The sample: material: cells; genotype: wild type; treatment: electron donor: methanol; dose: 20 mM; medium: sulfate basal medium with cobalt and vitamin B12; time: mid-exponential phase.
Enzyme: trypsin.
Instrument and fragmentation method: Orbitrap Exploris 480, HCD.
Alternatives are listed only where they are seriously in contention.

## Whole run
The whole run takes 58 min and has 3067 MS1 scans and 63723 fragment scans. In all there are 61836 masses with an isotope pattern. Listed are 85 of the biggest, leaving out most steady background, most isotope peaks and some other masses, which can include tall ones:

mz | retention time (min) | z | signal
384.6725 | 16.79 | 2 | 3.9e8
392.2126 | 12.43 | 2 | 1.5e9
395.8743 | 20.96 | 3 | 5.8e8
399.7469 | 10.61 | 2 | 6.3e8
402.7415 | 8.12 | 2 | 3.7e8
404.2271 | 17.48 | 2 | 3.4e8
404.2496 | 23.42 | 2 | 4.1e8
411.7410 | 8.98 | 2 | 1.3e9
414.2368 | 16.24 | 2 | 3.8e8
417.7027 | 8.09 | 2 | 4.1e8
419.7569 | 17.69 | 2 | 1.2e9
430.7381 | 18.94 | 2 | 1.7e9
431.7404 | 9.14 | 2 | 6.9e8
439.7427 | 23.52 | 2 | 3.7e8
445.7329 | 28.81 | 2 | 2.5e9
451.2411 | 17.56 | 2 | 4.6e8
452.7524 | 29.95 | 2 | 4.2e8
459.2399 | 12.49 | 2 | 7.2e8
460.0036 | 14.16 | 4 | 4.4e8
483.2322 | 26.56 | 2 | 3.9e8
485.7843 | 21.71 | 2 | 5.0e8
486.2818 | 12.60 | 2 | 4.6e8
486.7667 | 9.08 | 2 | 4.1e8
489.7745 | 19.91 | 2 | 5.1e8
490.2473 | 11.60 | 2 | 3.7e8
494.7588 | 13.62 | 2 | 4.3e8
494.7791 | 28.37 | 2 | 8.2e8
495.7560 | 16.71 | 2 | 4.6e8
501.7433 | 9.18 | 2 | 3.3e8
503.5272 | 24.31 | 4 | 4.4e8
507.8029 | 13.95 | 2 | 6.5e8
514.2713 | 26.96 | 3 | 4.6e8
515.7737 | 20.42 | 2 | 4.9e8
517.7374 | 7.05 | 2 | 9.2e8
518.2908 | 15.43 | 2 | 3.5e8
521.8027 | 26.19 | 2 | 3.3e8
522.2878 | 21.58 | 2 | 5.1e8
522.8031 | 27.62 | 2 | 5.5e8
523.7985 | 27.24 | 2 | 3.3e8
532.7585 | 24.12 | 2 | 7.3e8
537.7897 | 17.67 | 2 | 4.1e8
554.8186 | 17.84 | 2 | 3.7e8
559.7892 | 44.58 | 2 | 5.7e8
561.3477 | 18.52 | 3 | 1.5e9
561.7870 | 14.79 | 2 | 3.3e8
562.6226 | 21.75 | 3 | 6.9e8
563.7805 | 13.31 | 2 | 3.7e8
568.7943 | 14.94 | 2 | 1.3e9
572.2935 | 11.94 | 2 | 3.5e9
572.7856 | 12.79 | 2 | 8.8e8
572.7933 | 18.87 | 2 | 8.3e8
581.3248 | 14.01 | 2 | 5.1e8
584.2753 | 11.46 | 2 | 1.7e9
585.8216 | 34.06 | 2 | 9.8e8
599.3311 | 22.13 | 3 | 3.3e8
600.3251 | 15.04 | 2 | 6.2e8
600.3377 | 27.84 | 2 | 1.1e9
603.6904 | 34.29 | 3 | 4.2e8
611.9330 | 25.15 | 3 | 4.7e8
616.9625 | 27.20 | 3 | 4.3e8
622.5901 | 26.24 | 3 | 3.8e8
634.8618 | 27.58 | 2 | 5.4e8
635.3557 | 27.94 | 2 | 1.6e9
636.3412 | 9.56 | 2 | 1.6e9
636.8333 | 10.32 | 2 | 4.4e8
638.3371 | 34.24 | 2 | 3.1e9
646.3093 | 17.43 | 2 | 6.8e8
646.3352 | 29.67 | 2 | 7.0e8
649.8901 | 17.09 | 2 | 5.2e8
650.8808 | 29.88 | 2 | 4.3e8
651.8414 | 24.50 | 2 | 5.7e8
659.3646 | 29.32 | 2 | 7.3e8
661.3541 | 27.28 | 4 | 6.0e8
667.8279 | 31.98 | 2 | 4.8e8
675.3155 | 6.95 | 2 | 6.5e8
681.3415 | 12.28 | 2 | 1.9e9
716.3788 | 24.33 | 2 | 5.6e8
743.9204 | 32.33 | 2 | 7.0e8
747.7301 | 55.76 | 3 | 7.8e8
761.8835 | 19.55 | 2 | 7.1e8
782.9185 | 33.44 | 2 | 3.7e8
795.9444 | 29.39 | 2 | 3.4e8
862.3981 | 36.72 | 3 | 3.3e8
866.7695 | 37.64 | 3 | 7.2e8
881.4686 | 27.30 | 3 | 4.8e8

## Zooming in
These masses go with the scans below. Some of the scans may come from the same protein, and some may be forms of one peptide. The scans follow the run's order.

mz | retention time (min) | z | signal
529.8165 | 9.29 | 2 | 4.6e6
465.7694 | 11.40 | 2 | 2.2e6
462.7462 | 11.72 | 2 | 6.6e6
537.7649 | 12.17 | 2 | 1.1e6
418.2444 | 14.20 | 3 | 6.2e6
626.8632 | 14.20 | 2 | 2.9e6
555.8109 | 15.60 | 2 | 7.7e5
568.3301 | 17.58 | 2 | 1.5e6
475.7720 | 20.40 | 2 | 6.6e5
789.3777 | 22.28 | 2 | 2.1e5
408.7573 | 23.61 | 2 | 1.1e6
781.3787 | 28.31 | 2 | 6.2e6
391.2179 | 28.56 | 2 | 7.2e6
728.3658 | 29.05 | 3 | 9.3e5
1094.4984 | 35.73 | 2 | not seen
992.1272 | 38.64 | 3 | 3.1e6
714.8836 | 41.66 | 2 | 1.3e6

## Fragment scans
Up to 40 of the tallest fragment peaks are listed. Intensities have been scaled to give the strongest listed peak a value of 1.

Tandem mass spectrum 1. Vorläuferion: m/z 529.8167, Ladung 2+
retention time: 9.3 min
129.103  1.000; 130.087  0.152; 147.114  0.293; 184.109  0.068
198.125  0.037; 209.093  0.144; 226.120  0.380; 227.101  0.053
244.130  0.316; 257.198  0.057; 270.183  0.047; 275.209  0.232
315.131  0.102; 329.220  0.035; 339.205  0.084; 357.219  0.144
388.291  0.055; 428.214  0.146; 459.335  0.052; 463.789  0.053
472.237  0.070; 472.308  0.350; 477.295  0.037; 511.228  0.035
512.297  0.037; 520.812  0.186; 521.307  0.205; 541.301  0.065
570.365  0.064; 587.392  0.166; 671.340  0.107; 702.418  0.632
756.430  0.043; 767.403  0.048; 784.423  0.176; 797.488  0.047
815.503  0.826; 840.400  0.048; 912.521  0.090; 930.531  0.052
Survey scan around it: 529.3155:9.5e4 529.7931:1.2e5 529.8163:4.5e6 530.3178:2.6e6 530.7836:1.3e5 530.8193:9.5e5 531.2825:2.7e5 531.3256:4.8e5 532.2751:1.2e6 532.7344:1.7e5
Leading candidate: DKIDQAIKK, very high
From: Probable transcriptional regulatory protein C3Y92_06750 (C3Y92_06750, A0A4P6HLX6, Solidesulfovibrio carbinolicus)
What each peak is:
129.103  1.000 y1-18; 130.087  0.152 y1-17; 147.114  0.293 y1; 184.109  0.068 unassigned
198.125  0.037 unassigned; 209.093  0.144 unassigned; 226.120  0.380 b2-18; 227.101  0.053 b2-17
244.130  0.316 b2; 257.198  0.057 y2-18; 270.183  0.047 unassigned; 275.209  0.232 y2
315.131  0.102 DQA internal; 329.220  0.035 a3; 339.205  0.084 b3-18; 357.219  0.144 b3
388.291  0.055 y3; 428.214  0.146 IDQA internal; 459.335  0.052 y4; 463.789  0.053 y8-17^2+
472.237  0.070 b4; 472.308  0.350 y8^2+; 477.295  0.037 unassigned; 511.228  0.035 unassigned
512.297  0.037 unassigned; 520.812  0.186 prec-18^2+; 521.307  0.205 prec-17^2+; 541.301  0.065 unassigned
570.365  0.064 y5-17; 587.392  0.166 y5; 671.340  0.107 b6; 702.418  0.632 y6
756.430  0.043 a7; 767.403  0.048 b7-17; 784.423  0.176 b7; 797.488  0.047 y7-18
815.503  0.826 y7; 840.400  0.048 unassigned; 912.521  0.090 b8; 930.531  0.052 unassigned

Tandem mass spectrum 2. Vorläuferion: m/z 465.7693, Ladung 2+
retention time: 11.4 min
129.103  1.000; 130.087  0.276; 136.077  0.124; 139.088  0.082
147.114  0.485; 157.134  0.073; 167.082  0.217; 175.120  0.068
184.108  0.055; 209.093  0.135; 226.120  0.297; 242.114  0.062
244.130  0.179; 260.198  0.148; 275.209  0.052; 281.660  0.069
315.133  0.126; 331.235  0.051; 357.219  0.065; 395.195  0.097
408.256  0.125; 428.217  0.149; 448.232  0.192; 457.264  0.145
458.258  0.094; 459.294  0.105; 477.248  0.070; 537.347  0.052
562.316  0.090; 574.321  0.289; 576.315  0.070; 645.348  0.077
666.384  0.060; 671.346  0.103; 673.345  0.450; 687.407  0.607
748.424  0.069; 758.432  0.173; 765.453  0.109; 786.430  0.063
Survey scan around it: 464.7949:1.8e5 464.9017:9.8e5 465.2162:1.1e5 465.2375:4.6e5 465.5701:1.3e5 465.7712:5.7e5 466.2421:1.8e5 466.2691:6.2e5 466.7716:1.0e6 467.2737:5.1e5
Relative to scan 1, the neutral mass is about 128.09 Da lighter. The peaks in common include that scan's b2, b3, b6 and y1. Moved by the same mass: that scan's y3 to 260.198 (y2 here), y4 to 331.235 (y3 here), y5 to 459.294 (y4 here), y6 to 574.321 (y5 here), y7 to 687.407 (y6 here).
Leading candidate: DKIDQAIK, very high
From: Probable transcriptional regulatory protein C3Y92_06750 (C3Y92_06750, A0A4P6HLX6, Solidesulfovibrio carbinolicus)
What each peak is:
129.103  1.000 y1-18; 130.087  0.276 y1-17; 136.077  0.124 unassigned; 139.088  0.082 unassigned
147.114  0.485 y1; 157.134  0.073 unassigned; 167.082  0.217 unassigned; 175.120  0.068 unassigned
184.108  0.055 unassigned; 209.093  0.135 unassigned; 226.120  0.297 b2-18; 242.114  0.062 unassigned
244.130  0.179 b2; 260.198  0.148 y2; 275.209  0.052 unassigned; 281.660  0.069 unassigned
315.133  0.126 DQA internal; 331.235  0.051 y3; 357.219  0.065 b3; 395.195  0.097 unassigned
408.256  0.125 y7^2+; 428.217  0.149 IDQA internal; 448.232  0.192 unassigned; 457.264  0.145 unassigned
458.258  0.094 unassigned; 459.294  0.105 y4; 477.248  0.070 unassigned; 537.347  0.052 unassigned
562.316  0.090 unassigned; 574.321  0.289 y5; 576.315  0.070 unassigned; 645.348  0.077 unassigned
666.384  0.060 unassigned; 671.346  0.103 b6; 673.345  0.450 unassigned; 687.407  0.607 y6
748.424  0.069 unassigned; 758.432  0.173 unassigned; 765.453  0.109 unassigned; 786.430  0.063 unassigned

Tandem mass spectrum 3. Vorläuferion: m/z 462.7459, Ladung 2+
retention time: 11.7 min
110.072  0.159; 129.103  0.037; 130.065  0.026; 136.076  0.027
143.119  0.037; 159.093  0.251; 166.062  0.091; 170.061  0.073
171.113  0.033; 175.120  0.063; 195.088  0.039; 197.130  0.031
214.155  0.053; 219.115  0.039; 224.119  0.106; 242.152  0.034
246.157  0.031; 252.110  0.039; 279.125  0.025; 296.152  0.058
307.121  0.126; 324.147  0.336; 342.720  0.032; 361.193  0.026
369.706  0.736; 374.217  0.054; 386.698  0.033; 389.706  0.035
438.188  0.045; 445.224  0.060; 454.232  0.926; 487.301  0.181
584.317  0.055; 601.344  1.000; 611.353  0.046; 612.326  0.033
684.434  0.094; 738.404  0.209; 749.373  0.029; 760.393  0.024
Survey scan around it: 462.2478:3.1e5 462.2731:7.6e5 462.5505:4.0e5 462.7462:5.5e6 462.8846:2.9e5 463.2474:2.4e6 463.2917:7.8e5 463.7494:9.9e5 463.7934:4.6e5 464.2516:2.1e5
Leading candidate: WHNIQAR, very high
From: Probable transcriptional regulatory protein C3Y92_06750 (C3Y92_06750, A0A4P6HLX6, Solidesulfovibrio carbinolicus)
What each peak is:
110.072  0.159 immonium H; 129.103  0.037 unassigned; 130.065  0.026 unassigned; 136.076  0.027 unassigned
143.119  0.037 unassigned; 159.093  0.251 immonium W; 166.062  0.091 unassigned; 170.061  0.073 unassigned
171.113  0.033 unassigned; 175.120  0.063 y1; 195.088  0.039 unassigned; 197.130  0.031 unassigned
214.155  0.053 IQ-28 internal; 219.115  0.039 unassigned; 224.119  0.106 unassigned; 242.152  0.034 IQ internal
246.157  0.031 y2; 252.110  0.039 HN internal; 279.125  0.025 unassigned; 296.152  0.058 a2
307.121  0.126 unassigned; 324.147  0.336 b2; 342.720  0.032 unassigned; 361.193  0.026 y6-17^2+
369.706  0.736 y6^2+; 374.217  0.054 y3; 386.698  0.033 unassigned; 389.706  0.035 unassigned
438.188  0.045 b3; 445.224  0.060 unassigned; 454.232  0.926 prec-17^2+; 487.301  0.181 y4
584.317  0.055 y5-17; 601.344  1.000 y5; 611.353  0.046 unassigned; 612.326  0.033 unassigned
684.434  0.094 unassigned; 738.404  0.209 y6; 749.373  0.029 unassigned; 760.393  0.024 unassigned

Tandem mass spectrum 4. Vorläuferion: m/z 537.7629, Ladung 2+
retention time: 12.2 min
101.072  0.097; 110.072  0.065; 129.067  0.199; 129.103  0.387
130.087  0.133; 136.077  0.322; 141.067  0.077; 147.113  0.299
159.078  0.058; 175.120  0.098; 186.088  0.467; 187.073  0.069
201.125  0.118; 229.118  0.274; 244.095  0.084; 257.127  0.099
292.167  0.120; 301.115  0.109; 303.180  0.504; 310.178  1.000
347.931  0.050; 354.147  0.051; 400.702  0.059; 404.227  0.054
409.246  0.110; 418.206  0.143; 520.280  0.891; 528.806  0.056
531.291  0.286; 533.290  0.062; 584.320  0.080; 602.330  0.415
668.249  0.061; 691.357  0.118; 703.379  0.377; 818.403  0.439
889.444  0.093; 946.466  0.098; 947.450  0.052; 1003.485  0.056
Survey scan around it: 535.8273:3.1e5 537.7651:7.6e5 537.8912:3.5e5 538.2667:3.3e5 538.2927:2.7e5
Leading candidate: AGGADTALN[Deamidated]QR, very high
From: Probable transcriptional regulatory protein C3Y92_06750 (C3Y92_06750, A0A4P6HLX6, Solidesulfovibrio carbinolicus)
What each peak is:
101.072  0.097 a2; 110.072  0.065 unassigned; 129.067  0.199 b2; 129.103  0.387 unassigned
130.087  0.133 unassigned; 136.077  0.322 unassigned; 141.067  0.077 unassigned; 147.113  0.299 unassigned
159.078  0.058 AD-28 internal; 175.120  0.098 y1; 186.088  0.467 b3; 187.073  0.069 AD internal
201.125  0.118 LN[Deamidated]-28 internal; 229.118  0.274 LN[Deamidated] internal; 244.095  0.084 N[Deamidated]Q internal; 257.127  0.099 b4
292.167  0.120 unassigned; 301.115  0.109 GGAD internal; 303.180  0.504 y2; 310.178  1.000 unassigned
347.931  0.050 unassigned; 354.147  0.051 b5-18; 400.702  0.059 y7-18^2+; 404.227  0.054 unassigned
409.246  0.110 unassigned; 418.206  0.143 y3; 520.280  0.891 unassigned; 528.806  0.056 unassigned
531.291  0.286 y4; 533.290  0.062 unassigned; 584.320  0.080 unassigned; 602.330  0.415 y5
668.249  0.061 unassigned; 691.357  0.118 unassigned; 703.379  0.377 y6; 818.403  0.439 y7
889.444  0.093 y8; 946.466  0.098 y9; 947.450  0.052 unassigned; 1003.485  0.056 y10

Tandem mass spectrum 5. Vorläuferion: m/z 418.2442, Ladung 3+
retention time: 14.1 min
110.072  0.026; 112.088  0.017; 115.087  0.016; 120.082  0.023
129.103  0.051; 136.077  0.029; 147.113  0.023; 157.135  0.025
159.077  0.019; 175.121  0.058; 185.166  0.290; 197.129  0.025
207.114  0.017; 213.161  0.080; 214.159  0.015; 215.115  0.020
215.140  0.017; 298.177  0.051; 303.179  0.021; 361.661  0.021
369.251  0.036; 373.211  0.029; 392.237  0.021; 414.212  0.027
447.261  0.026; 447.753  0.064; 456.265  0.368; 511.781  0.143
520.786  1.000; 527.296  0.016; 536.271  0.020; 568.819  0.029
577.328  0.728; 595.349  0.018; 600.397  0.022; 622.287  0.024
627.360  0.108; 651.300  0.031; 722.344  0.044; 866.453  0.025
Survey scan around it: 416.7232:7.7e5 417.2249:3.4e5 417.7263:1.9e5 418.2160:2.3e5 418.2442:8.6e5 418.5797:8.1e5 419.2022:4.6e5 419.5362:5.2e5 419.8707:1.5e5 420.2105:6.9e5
Leading candidate: VLEQRPNLAGR, very high
From: Peptidase C14 caspase domain-containing protein (C3Y92_11990, A0A4V0YQY3, Solidesulfovibrio carbinolicus)
What each peak is:
110.072  0.026 unassigned; 112.088  0.017 immonium R-17; 115.087  0.016 unassigned; 120.082  0.023 unassigned
129.103  0.051 unassigned; 136.077  0.029 unassigned; 147.113  0.023 unassigned; 157.135  0.025 unassigned
159.077  0.019 unassigned; 175.121  0.058 y1; 185.166  0.290 a2; 197.129  0.025 unassigned
207.114  0.017 unassigned; 213.161  0.080 b2; 214.159  0.015 unassigned; 215.115  0.020 y2-17
215.140  0.017 unassigned; 298.177  0.051 unassigned; 303.179  0.021 y3; 361.661  0.021 unassigned
369.251  0.036 unassigned; 373.211  0.029 unassigned; 392.237  0.021 y7^2+; 414.212  0.027 EQR internal
447.261  0.026 unassigned; 447.753  0.064 y8-17^2+; 456.265  0.368 y8^2+; 511.781  0.143 y9-18^2+
520.786  1.000 y9^2+; 527.296  0.016 LEQR internal; 536.271  0.020 unassigned; 568.819  0.029 y10-17^2+
577.328  0.728 y10^2+; 595.349  0.018 unassigned; 600.397  0.022 unassigned; 622.287  0.024 unassigned
627.360  0.108 y6; 651.300  0.031 unassigned; 722.344  0.044 unassigned; 866.453  0.025 unassigned

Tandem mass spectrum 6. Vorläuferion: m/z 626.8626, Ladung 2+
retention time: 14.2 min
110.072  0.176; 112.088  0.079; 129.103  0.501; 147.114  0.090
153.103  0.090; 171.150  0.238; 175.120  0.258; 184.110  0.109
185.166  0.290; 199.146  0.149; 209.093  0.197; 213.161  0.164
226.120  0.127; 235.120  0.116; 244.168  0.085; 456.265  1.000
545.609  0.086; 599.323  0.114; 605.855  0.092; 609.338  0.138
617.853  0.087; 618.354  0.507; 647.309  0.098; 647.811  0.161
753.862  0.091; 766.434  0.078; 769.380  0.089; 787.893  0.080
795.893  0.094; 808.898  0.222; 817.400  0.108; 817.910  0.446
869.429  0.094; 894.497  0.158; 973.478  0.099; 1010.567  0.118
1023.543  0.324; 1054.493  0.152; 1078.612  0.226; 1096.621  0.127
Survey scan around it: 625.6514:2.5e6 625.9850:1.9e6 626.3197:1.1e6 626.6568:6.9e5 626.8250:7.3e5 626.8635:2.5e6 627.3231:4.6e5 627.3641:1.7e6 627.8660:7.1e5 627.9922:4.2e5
The same neutral mass as scan 5, at another charge and at about the same time. Shared peaks include that scan's b2, y1 and y8^2+.
Leading candidate: VLEQRPNLAGR, high
From: Peptidase C14 caspase domain-containing protein (C3Y92_11990, A0A4V0YQY3, Solidesulfovibrio carbinolicus)
What each peak is:
110.072  0.176 unassigned; 112.088  0.079 immonium R-17; 129.103  0.501 unassigned; 147.114  0.090 unassigned
153.103  0.090 unassigned; 171.150  0.238 unassigned; 175.120  0.258 y1; 184.110  0.109 unassigned
185.166  0.290 a2; 199.146  0.149 unassigned; 209.093  0.197 unassigned; 213.161  0.164 b2
226.120  0.127 unassigned; 235.120  0.116 unassigned; 244.168  0.085 unassigned; 456.265  1.000 y8^2+
545.609  0.086 unassigned; 599.323  0.114 unassigned; 605.855  0.092 unassigned; 609.338  0.138 b5-17
617.853  0.087 prec-18^2+; 618.354  0.507 prec-17^2+; 647.309  0.098 unassigned; 647.811  0.161 unassigned
753.862  0.091 unassigned; 766.434  0.078 y7-17; 769.380  0.089 unassigned; 787.893  0.080 unassigned
795.893  0.094 unassigned; 808.898  0.222 unassigned; 817.400  0.108 unassigned; 817.910  0.446 unassigned
869.429  0.094 unassigned; 894.497  0.158 y8-17; 973.478  0.099 unassigned; 1010.567  0.118 unassigned
1023.543  0.324 y9-17; 1054.493  0.152 unassigned; 1078.612  0.226 b10; 1096.621  0.127 unassigned

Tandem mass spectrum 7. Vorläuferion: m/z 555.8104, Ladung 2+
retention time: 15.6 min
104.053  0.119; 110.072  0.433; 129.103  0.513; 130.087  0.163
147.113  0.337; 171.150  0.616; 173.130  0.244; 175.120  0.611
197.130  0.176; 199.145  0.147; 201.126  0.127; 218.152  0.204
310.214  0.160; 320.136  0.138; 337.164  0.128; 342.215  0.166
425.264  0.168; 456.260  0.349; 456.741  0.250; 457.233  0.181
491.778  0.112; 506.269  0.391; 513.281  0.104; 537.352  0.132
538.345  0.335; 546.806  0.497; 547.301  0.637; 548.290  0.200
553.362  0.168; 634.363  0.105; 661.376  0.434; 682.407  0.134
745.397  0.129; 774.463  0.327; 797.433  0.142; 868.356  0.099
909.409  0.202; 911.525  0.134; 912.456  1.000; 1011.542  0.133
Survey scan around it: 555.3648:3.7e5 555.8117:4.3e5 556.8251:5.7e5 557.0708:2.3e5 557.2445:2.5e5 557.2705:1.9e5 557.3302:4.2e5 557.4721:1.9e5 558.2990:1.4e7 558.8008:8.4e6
Leading candidate: QAHILAQMAK, very high
From: Rubredoxin-like domain-containing protein (SAMN02745219_03240, A0A1M6LTJ8, Desulfofundulus thermosubterraneus)
What each peak is:
104.053  0.119 immonium M; 110.072  0.433 immonium H; 129.103  0.513 y1-18; 130.087  0.163 y1-17
147.113  0.337 y1; 171.150  0.616 unassigned; 173.130  0.244 unassigned; 175.120  0.611 unassigned
197.130  0.176 unassigned; 199.145  0.147 unassigned; 201.126  0.127 y2-17; 218.152  0.204 y2
310.214  0.160 unassigned; 320.136  0.138 b3-17; 337.164  0.128 b3; 342.215  0.166 unassigned
425.264  0.168 unassigned; 456.260  0.349 y8^2+; 456.741  0.250 unassigned; 457.233  0.181 unassigned
491.778  0.112 y9^2+; 506.269  0.391 unassigned; 513.281  0.104 unassigned; 537.352  0.132 unassigned
538.345  0.335 unassigned; 546.806  0.497 prec-18^2+; 547.301  0.637 prec-17^2+; 548.290  0.200 y5
553.362  0.168 unassigned; 634.363  0.105 b6; 661.376  0.434 y6; 682.407  0.134 unassigned
745.397  0.129 b7-17; 774.463  0.327 y7; 797.433  0.142 unassigned; 868.356  0.099 unassigned
909.409  0.202 unassigned; 911.525  0.134 y8; 912.456  1.000 unassigned; 1011.542  0.133 unassigned

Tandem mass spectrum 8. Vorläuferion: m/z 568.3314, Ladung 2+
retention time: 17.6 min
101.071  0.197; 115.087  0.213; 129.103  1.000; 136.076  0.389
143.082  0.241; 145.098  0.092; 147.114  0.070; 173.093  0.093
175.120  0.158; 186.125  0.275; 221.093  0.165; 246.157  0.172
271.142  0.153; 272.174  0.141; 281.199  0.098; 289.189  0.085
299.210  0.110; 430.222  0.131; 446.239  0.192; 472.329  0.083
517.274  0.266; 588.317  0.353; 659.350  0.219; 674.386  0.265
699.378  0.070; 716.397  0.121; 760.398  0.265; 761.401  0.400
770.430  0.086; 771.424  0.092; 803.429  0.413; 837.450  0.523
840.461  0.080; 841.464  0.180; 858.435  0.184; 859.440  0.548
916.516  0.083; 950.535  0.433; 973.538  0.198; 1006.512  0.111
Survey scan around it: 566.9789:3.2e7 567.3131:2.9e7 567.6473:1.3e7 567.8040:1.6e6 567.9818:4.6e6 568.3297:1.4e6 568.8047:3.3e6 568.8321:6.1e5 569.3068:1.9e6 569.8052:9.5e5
Leading candidate: GKLYSDVVVR, very high
From: Peptidase C14 caspase domain-containing protein (C3Y92_11990, A0A4V0YQY3, Solidesulfovibrio carbinolicus)
What each peak is:
101.071  0.197 unassigned; 115.087  0.213 unassigned; 129.103  1.000 unassigned; 136.076  0.389 immonium Y
143.082  0.241 unassigned; 145.098  0.092 unassigned; 147.114  0.070 unassigned; 173.093  0.093 unassigned
175.120  0.158 y1; 186.125  0.275 b2; 221.093  0.165 unassigned; 246.157  0.172 unassigned
271.142  0.153 unassigned; 272.174  0.141 unassigned; 281.199  0.098 b3-18; 289.189  0.085 unassigned
299.210  0.110 b3; 430.222  0.131 unassigned; 446.239  0.192 unassigned; 472.329  0.083 y4
517.274  0.266 unassigned; 588.317  0.353 unassigned; 659.350  0.219 unassigned; 674.386  0.265 y6
699.378  0.070 unassigned; 716.397  0.121 unassigned; 760.398  0.265 unassigned; 761.401  0.400 unassigned
770.430  0.086 unassigned; 771.424  0.092 unassigned; 803.429  0.413 unassigned; 837.450  0.523 y7
840.461  0.080 unassigned; 841.464  0.180 unassigned; 858.435  0.184 unassigned; 859.440  0.548 unassigned
916.516  0.083 unassigned; 950.535  0.433 y8; 973.538  0.198 unassigned; 1006.512  0.111 unassigned
Likely interfering peptide: AAQIKEQAVTAAAAEAR, 3+, precursor 566.98. Ions: b2 143.082, y2 246.157, b3 271.142, y4 446.239, y5 517.274, y6 588.317, y7 659.350, y8 760.398, b8 840.461

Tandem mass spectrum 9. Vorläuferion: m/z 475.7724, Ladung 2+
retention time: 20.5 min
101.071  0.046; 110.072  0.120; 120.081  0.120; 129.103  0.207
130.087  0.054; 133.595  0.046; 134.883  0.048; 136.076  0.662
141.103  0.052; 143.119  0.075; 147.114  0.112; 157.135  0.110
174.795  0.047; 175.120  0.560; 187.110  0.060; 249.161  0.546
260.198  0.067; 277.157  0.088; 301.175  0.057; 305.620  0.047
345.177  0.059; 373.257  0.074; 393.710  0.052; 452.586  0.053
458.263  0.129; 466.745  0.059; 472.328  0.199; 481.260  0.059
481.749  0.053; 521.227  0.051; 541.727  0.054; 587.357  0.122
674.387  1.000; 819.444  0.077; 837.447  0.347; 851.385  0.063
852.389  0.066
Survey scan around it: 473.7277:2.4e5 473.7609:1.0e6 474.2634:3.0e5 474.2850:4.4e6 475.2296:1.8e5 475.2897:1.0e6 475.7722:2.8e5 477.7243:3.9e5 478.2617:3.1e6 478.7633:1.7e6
Compared with scan 8, this peptide measures about 185.12 Da lighter. Shared peaks include scan 8's y1, y4, y6 and y7.
Leading candidate: LYSDVVVR, very high
From: Peptidase C14 caspase domain-containing protein (C3Y92_11990, A0A4V0YQY3, Solidesulfovibrio carbinolicus)
What each peak is:
101.071  0.046 unassigned; 110.072  0.120 unassigned; 120.081  0.120 unassigned; 129.103  0.207 unassigned
130.087  0.054 unassigned; 133.595  0.046 unassigned; 134.883  0.048 unassigned; 136.076  0.662 immonium Y
141.103  0.052 unassigned; 143.119  0.075 unassigned; 147.114  0.112 unassigned; 157.135  0.110 unassigned
174.795  0.047 unassigned; 175.120  0.560 y1; 187.110  0.060 unassigned; 249.161  0.546 a2
260.198  0.067 unassigned; 277.157  0.088 b2; 301.175  0.057 unassigned; 305.620  0.047 unassigned
345.177  0.059 unassigned; 373.257  0.074 y3; 393.710  0.052 unassigned; 452.586  0.053 unassigned
458.263  0.129 unassigned; 466.745  0.059 unassigned; 472.328  0.199 y4; 481.260  0.059 unassigned
481.749  0.053 unassigned; 521.227  0.051 unassigned; 541.727  0.054 unassigned; 587.357  0.122 y5
674.387  1.000 y6; 819.444  0.077 y7-18; 837.447  0.347 y7; 851.385  0.063 unassigned
852.389  0.066 unassigned

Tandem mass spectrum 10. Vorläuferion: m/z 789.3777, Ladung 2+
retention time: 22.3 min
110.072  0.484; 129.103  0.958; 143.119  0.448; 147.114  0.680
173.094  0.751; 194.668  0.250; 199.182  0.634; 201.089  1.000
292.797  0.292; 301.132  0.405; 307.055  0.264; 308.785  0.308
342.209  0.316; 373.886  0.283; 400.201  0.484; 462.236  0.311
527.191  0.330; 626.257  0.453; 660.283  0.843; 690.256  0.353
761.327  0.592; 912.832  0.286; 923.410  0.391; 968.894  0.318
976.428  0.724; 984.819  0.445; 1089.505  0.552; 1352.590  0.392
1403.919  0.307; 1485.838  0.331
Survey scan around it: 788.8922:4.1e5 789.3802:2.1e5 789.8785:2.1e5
Leading candidate: LIDM[Oxidation]LEDNEDVQK, high
From: Probable transcriptional regulatory protein C3Y92_06750 (C3Y92_06750, A0A4P6HLX6, Solidesulfovibrio carbinolicus)
What each peak is:
110.072  0.484 unassigned; 129.103  0.958 y1-18; 143.119  0.448 unassigned; 147.114  0.680 y1
173.094  0.751 unassigned; 194.668  0.250 unassigned; 199.182  0.634 a2; 201.089  1.000 unassigned
292.797  0.292 unassigned; 301.132  0.405 unassigned; 307.055  0.264 unassigned; 308.785  0.308 unassigned
342.209  0.316 b3; 373.886  0.283 unassigned; 400.201  0.484 unassigned; 462.236  0.311 unassigned
527.191  0.330 unassigned; 626.257  0.453 unassigned; 660.283  0.843 unassigned; 690.256  0.353 unassigned
761.327  0.592 unassigned; 912.832  0.286 unassigned; 923.410  0.391 unassigned; 968.894  0.318 unassigned
976.428  0.724 y8; 984.819  0.445 unassigned; 1089.505  0.552 y9; 1352.590  0.392 unassigned
1403.919  0.307 unassigned; 1485.838  0.331 unassigned

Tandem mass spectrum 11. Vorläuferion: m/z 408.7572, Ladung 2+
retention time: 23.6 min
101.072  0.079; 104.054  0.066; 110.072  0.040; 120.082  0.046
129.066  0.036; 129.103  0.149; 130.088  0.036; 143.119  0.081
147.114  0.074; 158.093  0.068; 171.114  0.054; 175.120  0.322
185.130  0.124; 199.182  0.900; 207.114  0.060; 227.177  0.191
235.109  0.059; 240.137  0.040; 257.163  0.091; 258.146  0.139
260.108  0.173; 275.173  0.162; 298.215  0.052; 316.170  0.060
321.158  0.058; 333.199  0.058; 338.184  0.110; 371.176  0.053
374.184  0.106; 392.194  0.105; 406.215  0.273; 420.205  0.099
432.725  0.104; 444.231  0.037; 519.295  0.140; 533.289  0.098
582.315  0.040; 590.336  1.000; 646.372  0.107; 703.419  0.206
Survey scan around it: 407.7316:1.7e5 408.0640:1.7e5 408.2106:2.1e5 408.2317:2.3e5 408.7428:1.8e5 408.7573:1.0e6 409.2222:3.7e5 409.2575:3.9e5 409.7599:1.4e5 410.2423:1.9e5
Leading candidate: LIALMQK, very high
From: Rubredoxin-like domain-containing protein (SAMN02745219_03240, A0A1M6LTJ8, Desulfofundulus thermosubterraneus)
What each peak is:
101.072  0.079 immonium Q; 104.054  0.066 immonium M; 110.072  0.040 unassigned; 120.082  0.046 unassigned
129.066  0.036 unassigned; 129.103  0.149 y1-18; 130.088  0.036 y1-17; 143.119  0.081 unassigned
147.114  0.074 y1; 158.093  0.068 unassigned; 171.114  0.054 unassigned; 175.120  0.322 unassigned
185.130  0.124 IA internal; 199.182  0.900 a2; 207.114  0.060 unassigned; 227.177  0.191 b2
235.109  0.059 unassigned; 240.137  0.040 unassigned; 257.163  0.091 y2-18; 258.146  0.139 y2-17
260.108  0.173 MQ internal; 275.173  0.162 y2; 298.215  0.052 b3; 316.170  0.060 ALM internal
321.158  0.058 unassigned; 333.199  0.058 unassigned; 338.184  0.110 unassigned; 371.176  0.053 unassigned
374.184  0.106 unassigned; 392.194  0.105 unassigned; 406.215  0.273 y3; 420.205  0.099 unassigned
432.725  0.104 unassigned; 444.231  0.037 ALMQ internal; 519.295  0.140 y4; 533.289  0.098 unassigned
582.315  0.040 unassigned; 590.336  1.000 y5; 646.372  0.107 unassigned; 703.419  0.206 y6

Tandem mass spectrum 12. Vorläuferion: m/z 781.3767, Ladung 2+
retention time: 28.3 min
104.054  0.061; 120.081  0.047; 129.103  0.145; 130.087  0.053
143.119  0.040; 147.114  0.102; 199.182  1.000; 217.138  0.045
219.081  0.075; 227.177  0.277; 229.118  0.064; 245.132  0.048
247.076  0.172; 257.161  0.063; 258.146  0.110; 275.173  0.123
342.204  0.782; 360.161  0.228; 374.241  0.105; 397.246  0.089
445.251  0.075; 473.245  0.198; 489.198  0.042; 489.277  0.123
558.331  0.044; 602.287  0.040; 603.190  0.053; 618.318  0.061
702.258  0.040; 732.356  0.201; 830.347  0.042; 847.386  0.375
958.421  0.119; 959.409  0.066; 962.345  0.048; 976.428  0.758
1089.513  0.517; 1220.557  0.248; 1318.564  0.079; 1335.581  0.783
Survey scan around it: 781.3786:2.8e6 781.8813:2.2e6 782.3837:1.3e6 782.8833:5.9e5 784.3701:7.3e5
Compared with scan 10, this peptide measures about 16.00 Da lighter. Recurring here: that scan's b3, y1, y8 and y9.
Leading candidate: LIDMLEDNEDVQK, very high
From: Probable transcriptional regulatory protein C3Y92_06750 (C3Y92_06750, A0A4P6HLX6, Solidesulfovibrio carbinolicus)
What each peak is:
104.054  0.061 immonium M; 120.081  0.047 unassigned; 129.103  0.145 y1-18; 130.087  0.053 y1-17
143.119  0.040 unassigned; 147.114  0.102 y1; 199.182  1.000 a2; 217.138  0.045 ML-28 internal
219.081  0.075 DM-28 internal; 227.177  0.277 b2; 229.118  0.064 ID internal; 245.132  0.048 ML internal
247.076  0.172 DM internal; 257.161  0.063 y2-18; 258.146  0.110 y2-17; 275.173  0.123 y2
342.204  0.782 b3; 360.161  0.228 IDM internal; 374.241  0.105 y3; 397.246  0.089 unassigned
445.251  0.075 a4; 473.245  0.198 b4; 489.198  0.042 unassigned; 489.277  0.123 unassigned
558.331  0.044 unassigned; 602.287  0.040 unassigned; 603.190  0.053 unassigned; 618.318  0.061 y5
702.258  0.040 unassigned; 732.356  0.201 y6; 830.347  0.042 unassigned; 847.386  0.375 y7
958.421  0.119 y8-18; 959.409  0.066 y8-17; 962.345  0.048 unassigned; 976.428  0.758 y8
1089.513  0.517 y9; 1220.557  0.248 y10; 1318.564  0.079 y11-17; 1335.581  0.783 y11

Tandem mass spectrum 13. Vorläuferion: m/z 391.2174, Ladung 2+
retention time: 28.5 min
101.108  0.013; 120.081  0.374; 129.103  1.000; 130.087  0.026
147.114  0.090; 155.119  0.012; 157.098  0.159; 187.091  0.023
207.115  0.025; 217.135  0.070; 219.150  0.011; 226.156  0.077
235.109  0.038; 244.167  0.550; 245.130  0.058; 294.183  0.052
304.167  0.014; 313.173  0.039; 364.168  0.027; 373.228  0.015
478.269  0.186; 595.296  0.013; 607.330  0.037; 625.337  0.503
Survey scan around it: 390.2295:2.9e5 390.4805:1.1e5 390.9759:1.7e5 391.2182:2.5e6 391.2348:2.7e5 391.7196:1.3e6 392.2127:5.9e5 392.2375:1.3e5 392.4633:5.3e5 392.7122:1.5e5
Leading candidate: GVFSFPK, high
From: Probable transcriptional regulatory protein C3Y92_06750 (C3Y92_06750, A0A4P6HLX6, Solidesulfovibrio carbinolicus)
What each peak is:
101.108  0.013 immonium K; 120.081  0.374 immonium F; 129.103  1.000 a2; 130.087  0.026 y1-17
147.114  0.090 y1; 155.119  0.012 unassigned; 157.098  0.159 b2; 187.091  0.023 unassigned
207.115  0.025 FS-28 internal; 217.135  0.070 FP-28 internal; 219.150  0.011 unassigned; 226.156  0.077 y2-18
235.109  0.038 FS internal; 244.167  0.550 y2; 245.130  0.058 FP internal; 294.183  0.052 unassigned
304.167  0.014 b3; 313.173  0.039 y5^2+; 364.168  0.027 unassigned; 373.228  0.015 y3-18
478.269  0.186 y4; 595.296  0.013 unassigned; 607.330  0.037 y5-18; 625.337  0.503 y5

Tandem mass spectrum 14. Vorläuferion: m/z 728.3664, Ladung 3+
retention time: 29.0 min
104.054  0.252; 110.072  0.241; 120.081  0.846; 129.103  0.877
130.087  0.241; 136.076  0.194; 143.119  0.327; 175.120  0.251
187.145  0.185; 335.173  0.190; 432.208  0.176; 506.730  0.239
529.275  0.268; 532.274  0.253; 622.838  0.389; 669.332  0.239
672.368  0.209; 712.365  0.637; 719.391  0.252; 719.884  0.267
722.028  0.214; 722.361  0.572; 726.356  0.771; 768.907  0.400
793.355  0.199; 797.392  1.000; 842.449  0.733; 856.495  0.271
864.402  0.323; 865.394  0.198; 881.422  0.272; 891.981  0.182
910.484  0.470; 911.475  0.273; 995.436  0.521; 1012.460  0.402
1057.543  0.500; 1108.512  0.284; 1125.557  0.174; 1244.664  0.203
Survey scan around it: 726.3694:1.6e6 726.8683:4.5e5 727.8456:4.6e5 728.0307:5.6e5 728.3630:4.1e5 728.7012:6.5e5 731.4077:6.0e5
Leading candidate: QTTQHDVAMIFLAGHGVNDK with an M+1 precursor, high
From: Peptidase C14 caspase domain-containing protein (C3Y92_11990, A0A4V0YQY3, Solidesulfovibrio carbinolicus)
What each peak is:
104.054  0.252 immonium M; 110.072  0.241 immonium H; 120.081  0.846 immonium F; 129.103  0.877 y1-18
130.087  0.241 y1-17; 136.076  0.194 unassigned; 143.119  0.327 unassigned; 175.120  0.251 unassigned
187.145  0.185 unassigned; 335.173  0.190 y6^2+; 432.208  0.176 b8-18^2+; 506.730  0.239 b9^2+
529.275  0.268 y10^2+; 532.274  0.253 y5; 622.838  0.389 unassigned; 669.332  0.239 y6
672.368  0.209 unassigned; 712.365  0.637 unassigned; 719.391  0.252 unassigned; 719.884  0.267 unassigned
722.028  0.214 prec-18^3+; 722.361  0.572 prec-17^3+; 726.356  0.771 y7; 768.907  0.400 unassigned
793.355  0.199 b7-17; 797.392  1.000 y8; 842.449  0.733 unassigned; 856.495  0.271 unassigned
864.402  0.323 unassigned; 865.394  0.198 unassigned; 881.422  0.272 b8; 891.981  0.182 unassigned
910.484  0.470 y9; 911.475  0.273 unassigned; 995.436  0.521 b9-17; 1012.460  0.402 b9
1057.543  0.500 y10; 1108.512  0.284 b10-17; 1125.557  0.174 b10; 1244.664  0.203 unassigned

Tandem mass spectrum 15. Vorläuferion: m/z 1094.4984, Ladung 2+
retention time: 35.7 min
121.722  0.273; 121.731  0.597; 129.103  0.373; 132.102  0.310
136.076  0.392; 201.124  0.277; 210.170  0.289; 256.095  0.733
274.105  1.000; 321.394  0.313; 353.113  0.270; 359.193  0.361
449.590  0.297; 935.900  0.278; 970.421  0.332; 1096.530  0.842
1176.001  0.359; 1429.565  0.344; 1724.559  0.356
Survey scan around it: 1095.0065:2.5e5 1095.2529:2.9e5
Leading candidate: not identified

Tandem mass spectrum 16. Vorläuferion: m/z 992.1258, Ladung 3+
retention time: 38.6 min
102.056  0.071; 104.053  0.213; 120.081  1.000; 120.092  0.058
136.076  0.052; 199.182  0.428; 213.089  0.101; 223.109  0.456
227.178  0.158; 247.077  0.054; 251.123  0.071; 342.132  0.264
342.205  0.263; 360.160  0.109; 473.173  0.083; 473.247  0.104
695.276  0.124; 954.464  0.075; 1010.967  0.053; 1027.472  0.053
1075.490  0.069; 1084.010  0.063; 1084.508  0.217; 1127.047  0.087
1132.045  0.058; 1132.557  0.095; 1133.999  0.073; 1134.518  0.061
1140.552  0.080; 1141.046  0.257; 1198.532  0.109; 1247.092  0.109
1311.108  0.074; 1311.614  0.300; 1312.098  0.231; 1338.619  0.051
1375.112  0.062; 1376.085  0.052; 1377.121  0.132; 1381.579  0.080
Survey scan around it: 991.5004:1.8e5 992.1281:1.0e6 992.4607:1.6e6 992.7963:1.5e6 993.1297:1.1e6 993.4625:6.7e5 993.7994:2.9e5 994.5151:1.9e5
Relative to scan 12, the neutral mass is about 1412.62 Da heavier. Shared peaks include scan 12's b2, b3 and b4.
Leading candidate: LIDMLEDNEDVQKVHSNADLPDEMFG, high
From: Probable transcriptional regulatory protein C3Y92_06750 (C3Y92_06750, A0A4P6HLX6, Solidesulfovibrio carbinolicus)
What each peak is:
102.056  0.071 immonium E; 104.053  0.213 immonium M; 120.081  1.000 immonium F; 120.092  0.058 unassigned
136.076  0.052 unassigned; 199.182  0.428 a2; 213.089  0.101 PD internal; 223.109  0.456 y2
227.178  0.158 b2; 247.077  0.054 DM internal; 251.123  0.071 unassigned; 342.132  0.264 PDE internal
342.205  0.263 b3; 360.160  0.109 IDM internal; 473.173  0.083 PDEM internal; 473.247  0.104 b4
695.276  0.124 y6; 954.464  0.075 unassigned; 1010.967  0.053 unassigned; 1027.472  0.053 unassigned
1075.490  0.069 b19-17^2+; 1084.010  0.063 b19^2+; 1084.508  0.217 unassigned; 1127.047  0.087 unassigned
1132.045  0.058 b20-17^2+; 1132.557  0.095 b20-17^2+ M+1; 1133.999  0.073 unassigned; 1134.518  0.061 unassigned
1140.552  0.080 b20^2+; 1141.046  0.257 unassigned; 1198.532  0.109 unassigned; 1247.092  0.109 unassigned
1311.108  0.074 b23^2+; 1311.614  0.300 unassigned; 1312.098  0.231 unassigned; 1338.619  0.051 unassigned
1375.112  0.062 unassigned; 1376.085  0.052 unassigned; 1377.121  0.132 unassigned; 1381.579  0.080 unassigned

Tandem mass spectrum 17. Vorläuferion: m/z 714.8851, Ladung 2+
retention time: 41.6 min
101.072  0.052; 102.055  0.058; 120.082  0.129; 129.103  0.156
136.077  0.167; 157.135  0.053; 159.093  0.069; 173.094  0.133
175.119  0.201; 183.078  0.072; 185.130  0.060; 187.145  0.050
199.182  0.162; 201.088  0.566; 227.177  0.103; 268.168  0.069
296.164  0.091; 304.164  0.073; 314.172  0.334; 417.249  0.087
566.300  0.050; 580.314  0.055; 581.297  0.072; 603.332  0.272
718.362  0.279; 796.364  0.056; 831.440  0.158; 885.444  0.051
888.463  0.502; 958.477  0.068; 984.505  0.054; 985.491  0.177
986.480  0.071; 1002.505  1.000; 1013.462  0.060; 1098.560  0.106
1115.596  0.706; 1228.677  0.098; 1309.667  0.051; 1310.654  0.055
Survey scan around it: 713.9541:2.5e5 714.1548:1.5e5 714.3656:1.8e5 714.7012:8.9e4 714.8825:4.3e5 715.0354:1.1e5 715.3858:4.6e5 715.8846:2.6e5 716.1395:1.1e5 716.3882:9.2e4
Leading candidate: EAILNGLDWIER, very high
From: Peptidase C14 caspase domain-containing protein (C3Y92_11990, A0A4V0YQY3, Solidesulfovibrio carbinolicus)
What each peak is:
101.072  0.052 unassigned; 102.055  0.058 a1; 120.082  0.129 unassigned; 129.103  0.156 unassigned
136.077  0.167 unassigned; 157.135  0.053 AI-28 internal; 159.093  0.069 immonium W; 173.094  0.133 a2
175.119  0.201 y1; 183.078  0.072 b2-18; 185.130  0.060 AI internal; 187.145  0.050 unassigned
199.182  0.162 IL-28 internal; 201.088  0.566 b2; 227.177  0.103 IL internal; 268.168  0.069 unassigned
296.164  0.091 b3-18; 304.164  0.073 y2; 314.172  0.334 b3; 417.249  0.087 y3
566.300  0.050 unassigned; 580.314  0.055 b6-18; 581.297  0.072 b6-17; 603.332  0.272 y4
718.362  0.279 y5; 796.364  0.056 unassigned; 831.440  0.158 y6; 885.444  0.051 unassigned
888.463  0.502 y7; 958.477  0.068 unassigned; 984.505  0.054 y8-18; 985.491  0.177 y8-17
986.480  0.071 unassigned; 1002.505  1.000 y8; 1013.462  0.060 unassigned; 1098.560  0.106 y9-17
1115.596  0.706 y9; 1228.677  0.098 y10; 1309.667  0.051 unassigned; 1310.654  0.055 unassigned

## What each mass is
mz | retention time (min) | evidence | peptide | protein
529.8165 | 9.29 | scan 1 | DKIDQAIKK | Probable transcriptional regulatory protein C3Y92_06750 (A0A4P6HLX6)
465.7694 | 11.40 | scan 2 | DKIDQAIK | Probable transcriptional regulatory protein C3Y92_06750 (A0A4P6HLX6)
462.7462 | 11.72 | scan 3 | WHNIQAR | Probable transcriptional regulatory protein C3Y92_06750 (A0A4P6HLX6)
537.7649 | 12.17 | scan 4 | AGGADTALN[Deamidated]QR | Probable transcriptional regulatory protein C3Y92_06750 (A0A4P6HLX6)
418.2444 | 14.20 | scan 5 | VLEQRPNLAGR | Peptidase C14 caspase domain-containing protein (A0A4V0YQY3)
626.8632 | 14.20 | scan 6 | VLEQRPNLAGR | Peptidase C14 caspase domain-containing protein (A0A4V0YQY3)
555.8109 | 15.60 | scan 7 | QAHILAQMAK | Rubredoxin-like domain-containing protein (A0A1M6LTJ8)
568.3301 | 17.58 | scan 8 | GKLYSDVVVR | Peptidase C14 caspase domain-containing protein (A0A4V0YQY3)
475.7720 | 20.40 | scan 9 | LYSDVVVR | Peptidase C14 caspase domain-containing protein (A0A4V0YQY3)
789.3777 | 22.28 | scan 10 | LIDM[Oxidation]LEDNEDVQK | Probable transcriptional regulatory protein C3Y92_06750 (A0A4P6HLX6)
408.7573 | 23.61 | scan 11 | LIALMQK | Rubredoxin-like domain-containing protein (A0A1M6LTJ8)
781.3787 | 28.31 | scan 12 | LIDMLEDNEDVQK | Probable transcriptional regulatory protein C3Y92_06750 (A0A4P6HLX6)
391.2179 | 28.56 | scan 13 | GVFSFPK | Probable transcriptional regulatory protein C3Y92_06750 (A0A4P6HLX6)
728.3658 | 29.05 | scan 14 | QTTQHDVAMIFLAGHGVNDK with an M+1 precursor | Peptidase C14 caspase domain-containing protein (A0A4V0YQY3)
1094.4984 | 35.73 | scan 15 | unlabelled | -
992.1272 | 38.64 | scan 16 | LIDMLEDNEDVQKVHSNADLPDEMFG | Probable transcriptional regulatory protein C3Y92_06750 (A0A4P6HLX6)
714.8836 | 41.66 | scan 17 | EAILNGLDWIER | Peptidase C14 caspase domain-containing protein (A0A4V0YQY3)

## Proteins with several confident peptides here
- Scans 1, 2, 3, 4, 10, 12, 13 and 16: 7 peptides of Probable transcriptional regulatory protein C3Y92_06750 (C3Y92_06750, A0A4P6HLX6, Solidesulfovibrio carbinolicus). These scans cover residues 7-13, 38-48, 64-72, 138-144 and 219-244 of its 244 residues.
- Scans 5, 6, 8, 9, 14 and 17: 5 peptides of Peptidase C14 caspase domain-containing protein (C3Y92_11990, A0A4V0YQY3, Solidesulfovibrio carbinolicus). These scans cover residues 649-659, 749-758 and 768-799 of its 955 residues.
- Scans 7 and 11: 2 peptides of Rubredoxin-like domain-containing protein (SAMN02745219_03240, A0A1M6LTJ8, Desulfofundulus thermosubterraneus). These scans cover residues 55-61 and 88-97 of its 110 residues.